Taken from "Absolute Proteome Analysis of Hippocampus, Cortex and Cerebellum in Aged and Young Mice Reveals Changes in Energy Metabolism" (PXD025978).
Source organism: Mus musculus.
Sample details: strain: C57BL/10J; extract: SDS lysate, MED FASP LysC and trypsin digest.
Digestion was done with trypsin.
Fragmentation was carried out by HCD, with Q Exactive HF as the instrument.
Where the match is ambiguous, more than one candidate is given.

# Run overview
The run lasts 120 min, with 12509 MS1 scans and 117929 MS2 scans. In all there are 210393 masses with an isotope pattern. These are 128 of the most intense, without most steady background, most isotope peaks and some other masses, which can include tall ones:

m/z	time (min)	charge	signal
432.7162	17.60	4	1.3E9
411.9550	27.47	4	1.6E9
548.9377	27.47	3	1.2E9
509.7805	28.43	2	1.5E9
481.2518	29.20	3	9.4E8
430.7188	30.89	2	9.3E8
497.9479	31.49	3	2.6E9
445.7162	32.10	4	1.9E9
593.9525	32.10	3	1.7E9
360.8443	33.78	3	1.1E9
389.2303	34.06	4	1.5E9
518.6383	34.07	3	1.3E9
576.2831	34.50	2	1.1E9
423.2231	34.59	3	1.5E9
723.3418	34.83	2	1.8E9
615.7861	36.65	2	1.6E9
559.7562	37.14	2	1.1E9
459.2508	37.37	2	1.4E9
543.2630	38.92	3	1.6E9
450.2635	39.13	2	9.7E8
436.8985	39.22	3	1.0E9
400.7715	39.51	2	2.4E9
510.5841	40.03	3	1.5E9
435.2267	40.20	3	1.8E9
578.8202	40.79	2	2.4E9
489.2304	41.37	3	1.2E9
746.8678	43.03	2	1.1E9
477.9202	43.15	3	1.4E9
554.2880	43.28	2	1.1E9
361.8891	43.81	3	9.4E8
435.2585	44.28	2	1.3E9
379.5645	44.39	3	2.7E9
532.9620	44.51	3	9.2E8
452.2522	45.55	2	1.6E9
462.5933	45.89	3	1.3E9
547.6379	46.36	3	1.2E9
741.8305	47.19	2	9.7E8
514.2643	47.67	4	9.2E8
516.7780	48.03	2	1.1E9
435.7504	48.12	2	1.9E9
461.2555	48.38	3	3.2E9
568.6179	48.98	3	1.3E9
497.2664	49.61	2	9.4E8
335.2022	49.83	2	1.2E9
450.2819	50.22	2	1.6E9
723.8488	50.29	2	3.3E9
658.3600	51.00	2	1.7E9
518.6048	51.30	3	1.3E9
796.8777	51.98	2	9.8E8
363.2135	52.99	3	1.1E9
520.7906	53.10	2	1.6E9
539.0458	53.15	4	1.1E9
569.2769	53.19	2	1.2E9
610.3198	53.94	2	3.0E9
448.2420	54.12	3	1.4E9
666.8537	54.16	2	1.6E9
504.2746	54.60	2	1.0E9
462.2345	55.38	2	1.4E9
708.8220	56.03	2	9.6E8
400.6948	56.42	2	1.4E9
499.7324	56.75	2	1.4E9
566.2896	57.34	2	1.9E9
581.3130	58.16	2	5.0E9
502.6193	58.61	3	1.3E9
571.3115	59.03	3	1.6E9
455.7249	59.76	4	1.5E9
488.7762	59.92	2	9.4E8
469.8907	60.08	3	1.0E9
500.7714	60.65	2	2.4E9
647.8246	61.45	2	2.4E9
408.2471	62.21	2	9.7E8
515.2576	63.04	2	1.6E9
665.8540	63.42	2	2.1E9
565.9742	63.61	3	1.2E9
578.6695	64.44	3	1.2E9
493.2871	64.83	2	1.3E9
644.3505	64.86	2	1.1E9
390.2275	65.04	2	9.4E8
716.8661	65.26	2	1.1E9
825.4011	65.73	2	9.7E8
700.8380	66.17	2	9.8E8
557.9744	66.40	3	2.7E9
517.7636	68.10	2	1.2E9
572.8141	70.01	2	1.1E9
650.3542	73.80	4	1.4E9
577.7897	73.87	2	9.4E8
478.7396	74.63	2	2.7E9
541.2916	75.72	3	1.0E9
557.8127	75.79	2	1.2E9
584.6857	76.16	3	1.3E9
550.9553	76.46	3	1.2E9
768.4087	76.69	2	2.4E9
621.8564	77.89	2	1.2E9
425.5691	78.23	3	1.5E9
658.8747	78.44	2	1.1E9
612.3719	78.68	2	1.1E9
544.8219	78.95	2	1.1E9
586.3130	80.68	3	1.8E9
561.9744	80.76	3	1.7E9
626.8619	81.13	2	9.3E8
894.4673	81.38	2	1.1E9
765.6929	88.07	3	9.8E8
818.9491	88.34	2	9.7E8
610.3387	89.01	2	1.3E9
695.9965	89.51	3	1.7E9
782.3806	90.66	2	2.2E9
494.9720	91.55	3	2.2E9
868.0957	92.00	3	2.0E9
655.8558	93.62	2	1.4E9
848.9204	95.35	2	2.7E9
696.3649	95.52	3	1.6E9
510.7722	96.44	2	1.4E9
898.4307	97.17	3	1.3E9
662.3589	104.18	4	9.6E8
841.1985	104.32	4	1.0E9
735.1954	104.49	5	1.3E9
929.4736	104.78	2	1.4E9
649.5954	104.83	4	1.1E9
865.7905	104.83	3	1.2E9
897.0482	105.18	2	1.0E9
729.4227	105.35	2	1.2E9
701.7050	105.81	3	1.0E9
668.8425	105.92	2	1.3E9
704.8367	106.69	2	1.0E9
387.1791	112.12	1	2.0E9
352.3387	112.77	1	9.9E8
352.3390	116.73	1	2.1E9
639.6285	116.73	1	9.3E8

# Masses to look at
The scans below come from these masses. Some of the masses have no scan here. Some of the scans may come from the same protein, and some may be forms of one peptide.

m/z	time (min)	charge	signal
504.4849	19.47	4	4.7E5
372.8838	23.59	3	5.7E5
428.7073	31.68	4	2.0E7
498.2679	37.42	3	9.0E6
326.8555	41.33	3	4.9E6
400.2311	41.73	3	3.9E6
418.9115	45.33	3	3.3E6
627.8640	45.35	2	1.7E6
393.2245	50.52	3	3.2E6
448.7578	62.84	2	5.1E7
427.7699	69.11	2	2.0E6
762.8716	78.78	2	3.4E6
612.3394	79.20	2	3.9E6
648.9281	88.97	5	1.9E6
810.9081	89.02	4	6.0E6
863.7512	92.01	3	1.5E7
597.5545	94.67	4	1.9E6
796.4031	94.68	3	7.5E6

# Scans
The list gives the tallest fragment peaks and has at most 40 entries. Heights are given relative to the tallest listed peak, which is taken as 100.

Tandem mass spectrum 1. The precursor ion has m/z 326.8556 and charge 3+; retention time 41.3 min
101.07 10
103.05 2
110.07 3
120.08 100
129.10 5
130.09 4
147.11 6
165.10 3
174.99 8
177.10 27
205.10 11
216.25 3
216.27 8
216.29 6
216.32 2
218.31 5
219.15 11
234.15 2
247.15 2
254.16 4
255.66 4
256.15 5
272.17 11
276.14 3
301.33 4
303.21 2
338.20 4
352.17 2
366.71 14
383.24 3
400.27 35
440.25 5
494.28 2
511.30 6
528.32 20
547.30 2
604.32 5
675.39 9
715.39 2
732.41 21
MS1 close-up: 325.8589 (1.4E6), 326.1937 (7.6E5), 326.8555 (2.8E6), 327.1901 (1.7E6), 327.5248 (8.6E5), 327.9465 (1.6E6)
Peptide: VFGFQPRK
Assignment confidence: high
From: Proteasome assembly chaperone 1 (Psmg1, Q9JK23)
Fragment annotation:
101.07 10 imm Q
103.05 2 none
110.07 3 none
120.08 100 imm F
129.10 5 y1-H2O
130.09 4 y1-NH3
147.11 6 y1
165.10 3 none
174.99 8 none
177.10 27 internal FG-CO
205.10 11 internal FG
216.25 3 none
216.27 8 none
216.29 6 none
216.32 2 none
218.31 5 none
219.15 11 a2
234.15 2 none
247.15 2 b2
254.16 4 internal PR
255.66 4 none
256.15 5 y4-NH3 2+
272.17 11 none
276.14 3 internal FQ
301.33 4 none
303.21 2 y2
338.20 4 y5 2+
352.17 2 internal FGF
366.71 14 y6 2+
383.24 3 y3-NH3
400.27 35 y3
440.25 5 y7 2+
494.28 2 none
511.30 6 y4-NH3
528.32 20 y4
547.30 2 none
604.32 5 none
675.39 9 y5
715.39 2 y6-NH3
732.41 21 y6

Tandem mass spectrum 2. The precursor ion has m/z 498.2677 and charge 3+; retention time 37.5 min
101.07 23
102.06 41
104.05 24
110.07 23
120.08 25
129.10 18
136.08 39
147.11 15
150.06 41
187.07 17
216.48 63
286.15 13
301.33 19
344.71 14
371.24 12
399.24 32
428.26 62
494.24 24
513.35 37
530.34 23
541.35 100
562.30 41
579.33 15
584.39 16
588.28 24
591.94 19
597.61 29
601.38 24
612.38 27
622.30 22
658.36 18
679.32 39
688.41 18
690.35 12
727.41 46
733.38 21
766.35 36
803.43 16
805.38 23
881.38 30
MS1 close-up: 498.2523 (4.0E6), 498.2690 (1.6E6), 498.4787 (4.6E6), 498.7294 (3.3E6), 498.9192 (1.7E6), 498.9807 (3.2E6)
Peptide: (+42.01)-SRIYQDSALRNK
Assignment confidence: high
From: Arpin (Arpin, Q9D0A3)
Fragment annotation:
101.07 23 imm Q
102.06 41 a1
104.05 24 none
110.07 23 none
120.08 25 none
129.10 18 y1-H2O
136.08 39 imm Y
147.11 15 y1
150.06 41 none
187.07 17 none
216.48 63 none
286.15 13 b2
301.33 19 none
344.71 14 y6 2+
371.24 12 a3
399.24 32 b3
428.26 62 none
494.24 24 none
513.35 37 none
530.34 23 y4
541.35 100 none
562.30 41 b4
579.33 15 none
584.39 16 none
588.28 24 none
591.94 19 none
597.61 29 none
601.38 24 y5
612.38 27 none
622.30 22 none
658.36 18 none
679.32 39 none
688.41 18 y6
690.35 12 b5
727.41 46 none
733.38 21 none
766.35 36 none
803.43 16 y7
805.38 23 b6
881.38 30 none
Another precursor seems to contribute: RTLGLADSGQRSTM, 3+, precursor 498.25. Ions: y1 150.06 | b4 428.26 | y4 494.24 | b5 541.35 | b6 612.38 | y5 622.30 | y6 679.32 | b7 727.41 | y7 766.35 | y8 881.38

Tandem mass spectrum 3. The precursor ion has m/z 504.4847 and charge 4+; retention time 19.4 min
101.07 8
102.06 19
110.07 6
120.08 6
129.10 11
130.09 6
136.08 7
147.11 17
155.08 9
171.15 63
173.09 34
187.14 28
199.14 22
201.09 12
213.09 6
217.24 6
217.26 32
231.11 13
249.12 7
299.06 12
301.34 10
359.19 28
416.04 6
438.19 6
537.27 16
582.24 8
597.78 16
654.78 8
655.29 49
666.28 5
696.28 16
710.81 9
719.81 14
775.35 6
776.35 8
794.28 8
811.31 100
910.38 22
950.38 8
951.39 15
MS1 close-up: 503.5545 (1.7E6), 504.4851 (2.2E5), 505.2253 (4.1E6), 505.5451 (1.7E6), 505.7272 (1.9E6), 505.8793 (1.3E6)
Peptide: M(+15.99)VDDELTALVVDNGSGMCK as its M+2 isotope
Assignment confidence: fairly high
From: Beta-actin-like protein 2 (Actbl2, Q8BFZ3)
Fragment annotation:
101.07 8 none
102.06 19 imm E
110.07 6 none
120.08 6 none
129.10 11 y1-H2O
130.09 6 y1-NH3
136.08 7 none
147.11 17 y1
155.08 9 none
171.15 63 none
173.09 34 none
187.14 28 none
199.14 22 none
201.09 12 none
213.09 6 none
217.24 6 none
217.26 32 none
231.11 13 none
249.12 7 none
299.06 12 none
301.34 10 none
359.19 28 none
416.04 6 none
438.19 6 y4
537.27 16 none
582.24 8 y6
597.78 16 none
654.78 8 none
655.29 49 b6-CH4SO
666.28 5 none
696.28 16 y7
710.81 9 none
719.81 14 none
775.35 6 none
776.35 8 none
794.28 8 y8-NH3
811.31 100 y8
910.38 22 y9
950.38 8 none
951.39 15 none

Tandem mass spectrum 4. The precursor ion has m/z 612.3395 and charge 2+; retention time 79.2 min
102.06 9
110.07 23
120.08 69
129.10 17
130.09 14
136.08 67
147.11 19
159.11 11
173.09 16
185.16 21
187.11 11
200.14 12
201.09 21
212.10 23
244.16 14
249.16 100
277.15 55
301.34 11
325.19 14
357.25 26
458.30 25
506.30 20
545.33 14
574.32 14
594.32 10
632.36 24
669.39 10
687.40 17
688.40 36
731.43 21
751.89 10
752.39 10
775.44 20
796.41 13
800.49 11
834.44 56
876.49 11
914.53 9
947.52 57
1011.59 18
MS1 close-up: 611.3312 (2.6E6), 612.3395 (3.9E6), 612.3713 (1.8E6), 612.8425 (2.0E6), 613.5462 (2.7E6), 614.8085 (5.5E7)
Peptide: LYLCVSSPTIK
Assignment confidence: high
From: Cytoplasmic polyadenylation element-binding protein 2 (Cpeb2, Q812E0) (or a close relative)
Fragment annotation:
102.06 9 none
110.07 23 none
120.08 69 none
129.10 17 y1-H2O
130.09 14 y1-NH3
136.08 67 imm Y
147.11 19 y1
159.11 11 internal VS-CO
173.09 16 none
185.16 21 none
187.11 11 internal VS
200.14 12 none
201.09 21 none
212.10 23 none
244.16 14 none
249.16 100 a2
277.15 55 b2
301.34 11 none
325.19 14 none
357.25 26 none
458.30 25 y4
506.30 20 none
545.33 14 y5
574.32 14 none
594.32 10 none
632.36 24 y6
669.39 10 none
687.40 17 none
688.40 36 none
731.43 21 y7
751.89 10 none
752.39 10 none
775.44 20 none
796.41 13 none
800.49 11 none
834.44 56 y8
876.49 11 none
914.53 9 none
947.52 57 y9
1011.59 18 none
Another precursor seems to contribute: IVPNILLEQGK, 2+, precursor 612.37. Ions: y5 574.32 | y6 687.40 | y7 800.49 | y8 914.53 | y9 1011.59

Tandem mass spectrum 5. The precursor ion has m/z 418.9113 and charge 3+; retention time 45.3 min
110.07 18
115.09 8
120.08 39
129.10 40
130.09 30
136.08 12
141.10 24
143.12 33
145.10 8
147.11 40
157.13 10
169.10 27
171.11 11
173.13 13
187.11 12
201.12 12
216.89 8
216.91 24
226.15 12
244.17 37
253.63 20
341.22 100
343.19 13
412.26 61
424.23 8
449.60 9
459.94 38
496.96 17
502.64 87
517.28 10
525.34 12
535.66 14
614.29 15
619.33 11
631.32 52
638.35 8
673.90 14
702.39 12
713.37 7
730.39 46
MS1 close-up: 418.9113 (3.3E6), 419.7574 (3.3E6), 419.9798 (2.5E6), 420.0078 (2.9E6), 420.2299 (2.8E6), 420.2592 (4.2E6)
Peptide: KPFSGNVIAPPK
Assignment confidence: high
From: Cytoplasmic polyadenylation element-binding protein 2 (Cpeb2, Q812E0)
Fragment annotation:
110.07 18 none
115.09 8 none
120.08 39 imm F
129.10 40 y1-H2O
130.09 30 y1-NH3
136.08 12 none
141.10 24 internal AP-CO
143.12 33 none
145.10 8 none
147.11 40 y1
157.13 10 none
169.10 27 internal AP
171.11 11 y3 2+
173.13 13 none
187.11 12 none
201.12 12 none
216.89 8 none
216.91 24 none
226.15 12 b2
244.17 37 y2
253.63 20 none
341.22 100 y3
343.19 13 none
412.26 61 y4
424.23 8 none
449.60 9 none
459.94 38 none
496.96 17 none
502.64 87 none
517.28 10 b5
525.34 12 y5
535.66 14 none
614.29 15 b6-NH3
619.33 11 none
631.32 52 b6
638.35 8 none
673.90 14 none
702.39 12 a7
713.37 7 b7-NH3
730.39 46 b7

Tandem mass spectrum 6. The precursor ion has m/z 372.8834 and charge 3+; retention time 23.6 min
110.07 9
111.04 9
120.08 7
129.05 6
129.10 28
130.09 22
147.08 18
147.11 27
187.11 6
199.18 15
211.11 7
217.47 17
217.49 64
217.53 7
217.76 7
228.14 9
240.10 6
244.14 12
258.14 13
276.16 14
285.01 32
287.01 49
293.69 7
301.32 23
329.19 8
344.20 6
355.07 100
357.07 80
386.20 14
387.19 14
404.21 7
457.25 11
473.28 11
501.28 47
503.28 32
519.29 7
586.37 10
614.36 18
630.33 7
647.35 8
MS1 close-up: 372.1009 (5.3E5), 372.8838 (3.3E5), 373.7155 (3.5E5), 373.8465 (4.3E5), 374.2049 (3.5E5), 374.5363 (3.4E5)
Peptide: SRVTGIVQEK
Assignment confidence: high
From: E3 ubiquitin-protein ligase RNF123 (Rnf123, Q5XPI3)
Fragment annotation:
110.07 9 none
111.04 9 none
120.08 7 none
129.05 6 none
129.10 28 y1-H2O
130.09 22 y1-NH3
147.08 18 none
147.11 27 y1
187.11 6 none
199.18 15 none
211.11 7 none
217.47 17 none
217.49 64 none
217.53 7 none
217.76 7 none
228.14 9 none
240.10 6 none
244.14 12 b2
258.14 13 y2-H2O
276.16 14 y2
285.01 32 none
287.01 49 none
293.69 7 none
301.32 23 none
329.19 8 none
344.20 6 none
355.07 100 none
357.07 80 none
386.20 14 y3-H2O
387.19 14 y3-NH3
404.21 7 y3
457.25 11 none
473.28 11 a5
501.28 47 b5
503.28 32 y4
519.29 7 none
586.37 10 a6
614.36 18 b6
630.33 7 none
647.35 8 none

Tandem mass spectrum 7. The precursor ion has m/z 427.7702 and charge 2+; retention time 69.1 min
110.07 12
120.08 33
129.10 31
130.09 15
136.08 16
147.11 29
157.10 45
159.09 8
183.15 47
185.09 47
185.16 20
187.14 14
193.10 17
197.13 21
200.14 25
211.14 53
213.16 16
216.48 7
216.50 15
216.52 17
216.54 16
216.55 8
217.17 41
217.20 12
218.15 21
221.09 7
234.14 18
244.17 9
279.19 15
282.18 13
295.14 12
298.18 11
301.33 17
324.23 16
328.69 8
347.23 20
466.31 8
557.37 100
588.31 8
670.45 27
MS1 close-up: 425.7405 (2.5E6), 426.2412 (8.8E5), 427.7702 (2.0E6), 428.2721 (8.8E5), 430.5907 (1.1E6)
Peptide: SPLPLLSK
Assignment confidence: high
From: A-kinase anchor protein 6 (Akap6, Q2VEB4)
Fragment annotation:
110.07 12 none
120.08 33 none
129.10 31 y1-H2O
130.09 15 y1-NH3
136.08 16 none
147.11 29 y1
157.10 45 a2
159.09 8 none
183.15 47 none
185.09 47 b2
185.16 20 none
187.14 14 none
193.10 17 none
197.13 21 none
200.14 25 none
211.14 53 none
213.16 16 none
216.48 7 none
216.50 15 none
216.52 17 none
216.54 16 none
216.55 8 none
217.17 41 none
217.20 12 none
218.15 21 none
221.09 7 none
234.14 18 y2
244.17 9 none
279.19 15 y5 2+
282.18 13 none
295.14 12 none
298.18 11 b3
301.33 17 none
324.23 16 internal LPL
328.69 8 none
347.23 20 y3
466.31 8 none
557.37 100 y5
588.31 8 none
670.45 27 y6

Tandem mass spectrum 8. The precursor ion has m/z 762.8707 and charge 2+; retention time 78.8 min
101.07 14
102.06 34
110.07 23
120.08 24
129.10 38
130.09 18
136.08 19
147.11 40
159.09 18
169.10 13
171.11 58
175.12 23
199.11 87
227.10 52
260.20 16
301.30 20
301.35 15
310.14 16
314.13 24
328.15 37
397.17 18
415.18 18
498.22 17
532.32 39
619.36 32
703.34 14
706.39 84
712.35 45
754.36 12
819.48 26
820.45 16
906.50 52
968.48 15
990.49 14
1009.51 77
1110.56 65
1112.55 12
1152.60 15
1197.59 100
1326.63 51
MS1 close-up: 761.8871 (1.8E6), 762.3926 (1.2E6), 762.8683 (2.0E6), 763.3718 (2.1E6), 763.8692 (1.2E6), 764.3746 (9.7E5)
Peptide: TPESTCSLSSPFLR
Assignment confidence: high
From: Proteasome assembly chaperone 1 (Psmg1, Q9JK23)
Fragment annotation:
101.07 14 none
102.06 34 imm E
110.07 23 none
120.08 24 imm F
129.10 38 none
130.09 18 none
136.08 19 none
147.11 40 none
159.09 18 none
169.10 13 none
171.11 58 a2
175.12 23 y1
199.11 87 b2
227.10 52 internal PE
260.20 16 none
301.30 20 none
301.35 15 none
310.14 16 b3-H2O
314.13 24 internal PES
328.15 37 b3
397.17 18 b4-H2O
415.18 18 b4
498.22 17 b5-H2O
532.32 39 y4
619.36 32 y5
703.34 14 y13-H2O 2+
706.39 84 y6
712.35 45 y13 2+
754.36 12 prec-NH3 2+
819.48 26 y7
820.45 16 none
906.50 52 y8
968.48 15 none
990.49 14 none
1009.51 77 y9
1110.56 65 y10
1112.55 12 none
1152.60 15 none
1197.59 100 y11
1326.63 51 y12

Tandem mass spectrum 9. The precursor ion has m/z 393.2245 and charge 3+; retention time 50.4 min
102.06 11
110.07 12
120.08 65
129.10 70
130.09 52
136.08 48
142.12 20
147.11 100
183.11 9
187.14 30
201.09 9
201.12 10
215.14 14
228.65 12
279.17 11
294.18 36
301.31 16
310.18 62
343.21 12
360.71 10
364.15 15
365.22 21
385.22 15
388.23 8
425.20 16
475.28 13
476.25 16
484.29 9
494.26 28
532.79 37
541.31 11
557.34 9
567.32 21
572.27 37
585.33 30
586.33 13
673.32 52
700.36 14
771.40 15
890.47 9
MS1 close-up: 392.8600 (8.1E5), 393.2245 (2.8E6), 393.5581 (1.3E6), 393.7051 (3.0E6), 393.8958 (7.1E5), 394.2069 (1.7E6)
Peptide: LDRVTVEAFK
Assignment confidence: high
From: Proteasome assembly chaperone 1 (Psmg1, Q9JK23)
Fragment annotation:
102.06 11 imm E
110.07 12 none
120.08 65 imm F
129.10 70 y1-H2O
130.09 52 y1-NH3
136.08 48 none
142.12 20 none
147.11 100 y1
183.11 9 y3 2+
187.14 30 none
201.09 9 internal EA
201.12 10 a2
215.14 14 none
228.65 12 none
279.17 11 none
294.18 36 y2
301.31 16 none
310.18 62 none
343.21 12 none
360.71 10 none
364.15 15 none
365.22 21 y3
385.22 15 b3
388.23 8 none
425.20 16 none
475.28 13 y8 2+
476.25 16 y4-H2O
484.29 9 b4
494.26 28 y4
532.79 37 y9 2+
541.31 11 none
557.34 9 a5
567.32 21 b5-H2O
572.27 37 none
585.33 30 b5
586.33 13 none
673.32 52 none
700.36 14 none
771.40 15 none
890.47 9 none

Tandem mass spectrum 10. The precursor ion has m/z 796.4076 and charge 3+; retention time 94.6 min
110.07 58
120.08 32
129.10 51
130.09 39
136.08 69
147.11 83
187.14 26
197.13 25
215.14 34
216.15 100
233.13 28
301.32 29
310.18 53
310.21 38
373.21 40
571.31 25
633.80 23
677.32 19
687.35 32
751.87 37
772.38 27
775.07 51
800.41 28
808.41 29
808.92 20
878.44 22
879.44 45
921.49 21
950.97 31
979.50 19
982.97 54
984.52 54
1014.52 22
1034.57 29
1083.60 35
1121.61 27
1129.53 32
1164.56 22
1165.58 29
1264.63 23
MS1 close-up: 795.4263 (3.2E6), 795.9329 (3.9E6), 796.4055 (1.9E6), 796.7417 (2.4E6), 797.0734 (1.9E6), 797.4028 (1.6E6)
Peptide: M(+15.99)IIYRDLISHDELFSDIYK
Assignment confidence: fairly high
From: Translationally-controlled tumor protein (Tpt1, P63028)
Fragment annotation:
110.07 58 imm H
120.08 32 imm F
129.10 51 y1-H2O
130.09 39 y1-NH3
136.08 69 imm Y
147.11 83 y1
187.14 26 none
197.13 25 b2-CH4SO
215.14 34 none
216.15 100 none
233.13 28 a2
301.32 29 none
310.18 53 y2
310.21 38 b3-CH4SO
373.21 40 none
571.31 25 none
633.80 23 y10 2+
677.32 19 y11 2+
687.35 32 b11 2+
751.87 37 b12 2+
772.38 27 y6
775.07 51 prec-CH4SO 3+
800.41 28 none
808.41 29 b6
808.92 20 none
878.44 22 none
879.44 45 none
921.49 21 b7
950.97 31 none
979.50 19 none
982.97 54 b16 2+
984.52 54 none
1014.52 22 y8
1034.57 29 b8
1083.60 35 none
1121.61 27 b9
1129.53 32 y9
1164.56 22 none
1165.58 29 none
1264.63 23 none

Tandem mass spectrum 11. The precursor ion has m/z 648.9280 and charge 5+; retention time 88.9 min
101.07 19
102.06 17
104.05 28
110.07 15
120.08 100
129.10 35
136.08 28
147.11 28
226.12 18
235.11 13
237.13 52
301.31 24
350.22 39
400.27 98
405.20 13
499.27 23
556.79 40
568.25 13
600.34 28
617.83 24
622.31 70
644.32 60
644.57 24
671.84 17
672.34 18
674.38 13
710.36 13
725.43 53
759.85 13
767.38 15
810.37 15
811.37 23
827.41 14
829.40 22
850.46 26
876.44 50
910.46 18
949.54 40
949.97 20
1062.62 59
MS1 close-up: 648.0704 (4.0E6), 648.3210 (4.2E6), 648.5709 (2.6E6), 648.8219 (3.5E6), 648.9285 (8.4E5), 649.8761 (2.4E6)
Peptide: DKPVQIRPWNLSDSDFVMDGSQPLDPRK
Assignment confidence: fairly high
From: Cytoplasmic polyadenylation element-binding protein 2 (Cpeb2, Q812E0) (or a close relative)
Fragment annotation:
101.07 19 imm Q
102.06 17 none
104.05 28 imm M
110.07 15 none
120.08 100 imm F
129.10 35 y1-H2O
136.08 28 none
147.11 28 y1
226.12 18 b2-H2O
235.11 13 none
237.13 52 none
301.31 24 none
350.22 39 none
400.27 98 y3
405.20 13 none
499.27 23 y9 2+
556.79 40 y10 2+
568.25 13 none
600.34 28 none
617.83 24 b10 2+
622.31 70 y11 2+
644.32 60 none
644.57 24 none
671.84 17 y12 2+
672.34 18 y12 2+ isotope
674.38 13 b11 2+
710.36 13 b18 3+
725.43 53 y6
759.85 13 none
767.38 15 none
810.37 15 none
811.37 23 none
827.41 14 none
829.40 22 none
850.46 26 none
876.44 50 b15 2+
910.46 18 none
949.54 40 none
949.97 20 b16 2+
1062.62 59 none
Another precursor seems to contribute: VHLVGIDIFTGK, 2+, precursor 649.88. Ions: b2 237.13 | b3 350.22 | y8 850.46 | y9 949.54 | y10 1062.62

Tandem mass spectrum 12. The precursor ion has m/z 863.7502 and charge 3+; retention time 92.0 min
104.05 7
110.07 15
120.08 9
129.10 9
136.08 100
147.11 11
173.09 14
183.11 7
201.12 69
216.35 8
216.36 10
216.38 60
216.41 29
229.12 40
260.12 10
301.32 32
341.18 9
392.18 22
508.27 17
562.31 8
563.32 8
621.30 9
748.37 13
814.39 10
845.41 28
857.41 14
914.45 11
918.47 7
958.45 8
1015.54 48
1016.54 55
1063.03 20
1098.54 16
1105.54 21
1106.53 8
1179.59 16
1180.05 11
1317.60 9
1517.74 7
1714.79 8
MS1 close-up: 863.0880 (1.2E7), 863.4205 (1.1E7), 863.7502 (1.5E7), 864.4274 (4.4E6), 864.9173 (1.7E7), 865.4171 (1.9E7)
Peptide: DLFAN(+0.98)TVLSGGSTM(+15.99)YPGIADRMQK
Assignment confidence: medium
Runners-up: DLFANTVLSGGSTM(+15.99)YPGIADRMQK as its M+1 isotope, very low
Deamidation and a 13C precursor both add about 1 Da.
From: Beta-actin-like protein 2 (Actbl2, Q8BFZ3)
Fragment annotation, taking the likeliest candidate:
104.05 7 imm M
110.07 15 none
120.08 9 imm F
129.10 9 y1-H2O
136.08 100 imm Y
147.11 11 y1
173.09 14 none
183.11 7 none
201.12 69 a2
216.35 8 none
216.36 10 none
216.38 60 none
216.41 29 none
229.12 40 b2
260.12 10 none
301.32 32 none
341.18 9 none
392.18 22 none
508.27 17 y9 2+
562.31 8 y4
563.32 8 none
621.30 9 none
748.37 13 y6
814.39 10 y15 2+
845.41 28 none
857.41 14 none
914.45 11 y17 2+
918.47 7 y8
958.45 8 none
1015.54 48 y9
1016.54 55 y9 isotope
1063.03 20 y20-H2O 2+
1098.54 16 y21-H2O 2+
1105.54 21 none
1106.53 8 none
1179.59 16 none
1180.05 11 none
1317.60 9 none
1517.74 7 none
1714.79 8 y16

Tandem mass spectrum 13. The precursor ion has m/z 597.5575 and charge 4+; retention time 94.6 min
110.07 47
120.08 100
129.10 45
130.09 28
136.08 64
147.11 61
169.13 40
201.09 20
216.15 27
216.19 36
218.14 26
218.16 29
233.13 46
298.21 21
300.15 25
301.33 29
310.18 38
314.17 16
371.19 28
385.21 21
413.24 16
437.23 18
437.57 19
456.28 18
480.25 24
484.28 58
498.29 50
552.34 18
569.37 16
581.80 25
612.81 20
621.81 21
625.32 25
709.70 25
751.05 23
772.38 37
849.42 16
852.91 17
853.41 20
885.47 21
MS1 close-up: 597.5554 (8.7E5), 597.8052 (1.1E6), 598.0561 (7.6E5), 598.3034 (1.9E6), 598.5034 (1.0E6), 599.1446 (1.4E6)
Same neutral mass as scan 10, in a different charge state and at about the same time. Recurring here: that scan's y1, y2 and y6.
Peptide: M(+15.99)IIYRDLISHDELFSDIYK
Assignment confidence: fairly high
From: Translationally-controlled tumor protein (Tpt1, P63028)
Fragment annotation:
110.07 47 imm H
120.08 100 imm F
129.10 45 y1-H2O
130.09 28 y1-NH3
136.08 64 imm Y
147.11 61 y1
169.13 40 none
201.09 20 none
216.15 27 none
216.19 36 none
218.14 26 none
218.16 29 none
233.13 46 a2
298.21 21 none
300.15 25 none
301.33 29 none
310.18 38 y2
314.17 16 none
371.19 28 none
385.21 21 none
413.24 16 none
437.23 18 none
437.57 19 none
456.28 18 none
480.25 24 none
484.28 58 none
498.29 50 none
552.34 18 none
569.37 16 none
581.80 25 none
612.81 20 none
621.81 21 none
625.32 25 y5
709.70 25 y17 3+
751.05 23 none
772.38 37 y6
849.42 16 none
852.91 17 none
853.41 20 none
885.47 21 y7

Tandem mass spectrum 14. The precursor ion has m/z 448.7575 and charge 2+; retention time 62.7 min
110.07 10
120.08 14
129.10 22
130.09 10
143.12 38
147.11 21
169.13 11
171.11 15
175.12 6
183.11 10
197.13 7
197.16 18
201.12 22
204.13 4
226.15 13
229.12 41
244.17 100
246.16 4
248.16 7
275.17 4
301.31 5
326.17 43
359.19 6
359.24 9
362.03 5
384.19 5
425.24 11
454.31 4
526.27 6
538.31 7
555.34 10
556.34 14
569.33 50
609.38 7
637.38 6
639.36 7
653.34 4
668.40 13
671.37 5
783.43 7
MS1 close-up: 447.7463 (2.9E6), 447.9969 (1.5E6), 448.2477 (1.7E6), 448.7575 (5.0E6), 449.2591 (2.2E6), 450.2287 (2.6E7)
Peptide: LDHLSRR
Assignment confidence: very low
From: E3 ubiquitin-protein ligase RNF123 (Rnf123, Q5XPI3) (or a close relative), if the peptide is right
Fragment annotation:
110.07 10 imm H
120.08 14 none
129.10 22 none
130.09 10 none
143.12 38 none
147.11 21 none
169.13 11 none
171.11 15 none
175.12 6 y1
183.11 10 none
197.13 7 none
197.16 18 none
201.12 22 a2
204.13 4 none
226.15 13 none
229.12 41 b2
244.17 100 none
246.16 4 none
248.16 7 none
275.17 4 none
301.31 5 none
326.17 43 none
359.19 6 none
359.24 9 none
362.03 5 none
384.19 5 none
425.24 11 none
454.31 4 none
526.27 6 none
538.31 7 none
555.34 10 none
556.34 14 none
569.33 50 none
609.38 7 none
637.38 6 none
639.36 7 none
653.34 4 none
668.40 13 y5
671.37 5 none
783.43 7 y6

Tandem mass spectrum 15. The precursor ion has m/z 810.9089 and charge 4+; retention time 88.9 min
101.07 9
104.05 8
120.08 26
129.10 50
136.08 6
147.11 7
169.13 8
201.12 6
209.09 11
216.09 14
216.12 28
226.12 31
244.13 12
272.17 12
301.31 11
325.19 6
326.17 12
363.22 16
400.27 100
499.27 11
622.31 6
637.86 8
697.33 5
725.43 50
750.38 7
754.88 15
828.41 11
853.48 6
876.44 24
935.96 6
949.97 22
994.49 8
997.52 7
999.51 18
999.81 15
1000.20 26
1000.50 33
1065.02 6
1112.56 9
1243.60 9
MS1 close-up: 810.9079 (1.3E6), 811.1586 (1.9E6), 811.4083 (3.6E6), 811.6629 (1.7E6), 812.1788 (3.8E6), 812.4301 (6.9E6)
Same neutral mass as scan 11, at another charge and at about the same time. The peaks in common include that scan's b15 2+, b16 2+, y1, y3, y6, y9 2+ and y11 2+.
Peptide: DKPVQIRPWNLSDSDFVMDGSQPLDPRK
Assignment confidence: fairly high
From: Cytoplasmic polyadenylation element-binding protein 2 (Cpeb2, Q812E0) (or a close relative)
Fragment annotation:
101.07 9 imm Q
104.05 8 imm M
120.08 26 imm F
129.10 50 y1-H2O
136.08 6 none
147.11 7 y1
169.13 8 none
201.12 6 internal LS
209.09 11 none
216.09 14 none
216.12 28 none
226.12 31 b2-H2O
244.13 12 b2
272.17 12 none
301.31 11 none
325.19 6 internal PVQ
326.17 12 internal PLD
363.22 16 y6 2+
400.27 100 y3
499.27 11 y9 2+
622.31 6 y11 2+
637.86 8 none
697.33 5 none
725.43 50 y6
750.38 7 none
754.88 15 none
828.41 11 none
853.48 6 y7
876.44 24 b15 2+
935.96 6 none
949.97 22 b16 2+
994.49 8 none
997.52 7 none
999.51 18 b17 2+
999.81 15 none
1000.20 26 none
1000.50 33 none
1065.02 6 b18 2+
1112.56 9 y10
1243.60 9 y11

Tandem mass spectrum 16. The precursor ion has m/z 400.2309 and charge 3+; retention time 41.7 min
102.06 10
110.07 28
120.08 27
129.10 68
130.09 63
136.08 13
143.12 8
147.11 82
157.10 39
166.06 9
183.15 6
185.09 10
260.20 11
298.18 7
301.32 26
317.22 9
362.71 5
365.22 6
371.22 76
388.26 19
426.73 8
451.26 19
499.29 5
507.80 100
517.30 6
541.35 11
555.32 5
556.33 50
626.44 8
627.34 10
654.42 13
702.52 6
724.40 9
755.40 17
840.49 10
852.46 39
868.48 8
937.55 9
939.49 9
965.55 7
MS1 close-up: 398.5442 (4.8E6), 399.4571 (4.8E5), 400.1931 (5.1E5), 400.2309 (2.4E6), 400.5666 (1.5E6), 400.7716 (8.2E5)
Peptide: SPLRVEEAGLK
Assignment confidence: high
From: E3 ubiquitin-protein ligase RNF123 (Rnf123, Q5XPI3)
Fragment annotation:
102.06 10 imm E
110.07 28 none
120.08 27 none
129.10 68 y1-H2O
130.09 63 y1-NH3
136.08 13 none
143.12 8 none
147.11 82 y1
157.10 39 a2
166.06 9 none
183.15 6 none
185.09 10 b2
260.20 11 y2
298.18 7 none
301.32 26 none
317.22 9 y3
362.71 5 none
365.22 6 none
371.22 76 y10 3+
388.26 19 y4
426.73 8 none
451.26 19 y8 2+
499.29 5 none
507.80 100 y9 2+
517.30 6 y5
541.35 11 none
555.32 5 none
556.33 50 y10 2+
626.44 8 none
627.34 10 none
654.42 13 none
702.52 6 none
724.40 9 internal PLRVEE
755.40 17 none
840.49 10 none
852.46 39 none
868.48 8 none
937.55 9 none
939.49 9 b9
965.55 7 none

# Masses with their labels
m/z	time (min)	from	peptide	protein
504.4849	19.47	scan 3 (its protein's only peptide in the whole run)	M(+15.99)VDDELTALVVDNGSGMCK as its M+2 isotope	Actbl2 (rests on one peptide)
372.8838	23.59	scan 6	SRVTGIVQEK	Rnf123
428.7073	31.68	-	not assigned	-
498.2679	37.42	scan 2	(+42.01)-SRIYQDSALRNK	Arpin
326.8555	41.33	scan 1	VFGFQPRK	Psmg1
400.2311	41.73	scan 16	SPLRVEEAGLK	Rnf123
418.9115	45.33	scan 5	KPFSGNVIAPPK	Cpeb2
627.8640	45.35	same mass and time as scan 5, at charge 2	KPFSGNVIAPPK	Cpeb2
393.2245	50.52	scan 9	LDRVTVEAFK	Psmg1
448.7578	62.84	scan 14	LDHLSRR (only a guess)	Rnf123 (or a close relative), if the peptide is right
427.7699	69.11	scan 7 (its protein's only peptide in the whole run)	SPLPLLSK	Akap6 (rests on one peptide)
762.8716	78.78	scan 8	TPESTCSLSSPFLR	Psmg1
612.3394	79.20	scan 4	LYLCVSSPTIK	Cpeb2 (or a close relative)
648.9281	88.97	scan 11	DKPVQIRPWNLSDSDFVMDGSQPLDPRK	Cpeb2 (or a close relative)
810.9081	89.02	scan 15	DKPVQIRPWNLSDSDFVMDGSQPLDPRK	Cpeb2 (or a close relative)
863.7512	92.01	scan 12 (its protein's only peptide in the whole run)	DLFAN(+0.98)TVLSGGSTM(+15.99)YPGIADRMQK (uncertain)	Actbl2 (rests on one peptide)
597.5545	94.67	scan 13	M(+15.99)IIYRDLISHDELFSDIYK	Tpt1
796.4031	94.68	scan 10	M(+15.99)IIYRDLISHDELFSDIYK	Tpt1

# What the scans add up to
- Scans 1, 8 and 9: 3 peptides of Proteasome assembly chaperone 1 (Psmg1, Q9JK23). These scans cover residues 154-161, 178-191 and 243-252 of its 289 residues.
- Scans 3 and 12: 2 peptides of Beta-actin-like protein 2 (Actbl2, Q8BFZ3). These scans cover residues 1-19 and 293-316 of its 376 residues.
- Scans 4, 5, 11 and 15: 3 peptides of Cytoplasmic polyadenylation element-binding protein 2 (Cpeb2, Q812E0). These scans cover residues 100-111 and 334-372 of its 521 residues. 2 of the peptides could also come from a close relative.
- Scans 6 and 16: 2 peptides of E3 ubiquitin-protein ligase RNF123 (Rnf123, Q5XPI3). These scans cover residues 24-33 and 440-450 of its 1314 residues. Scan 14 may belong here too.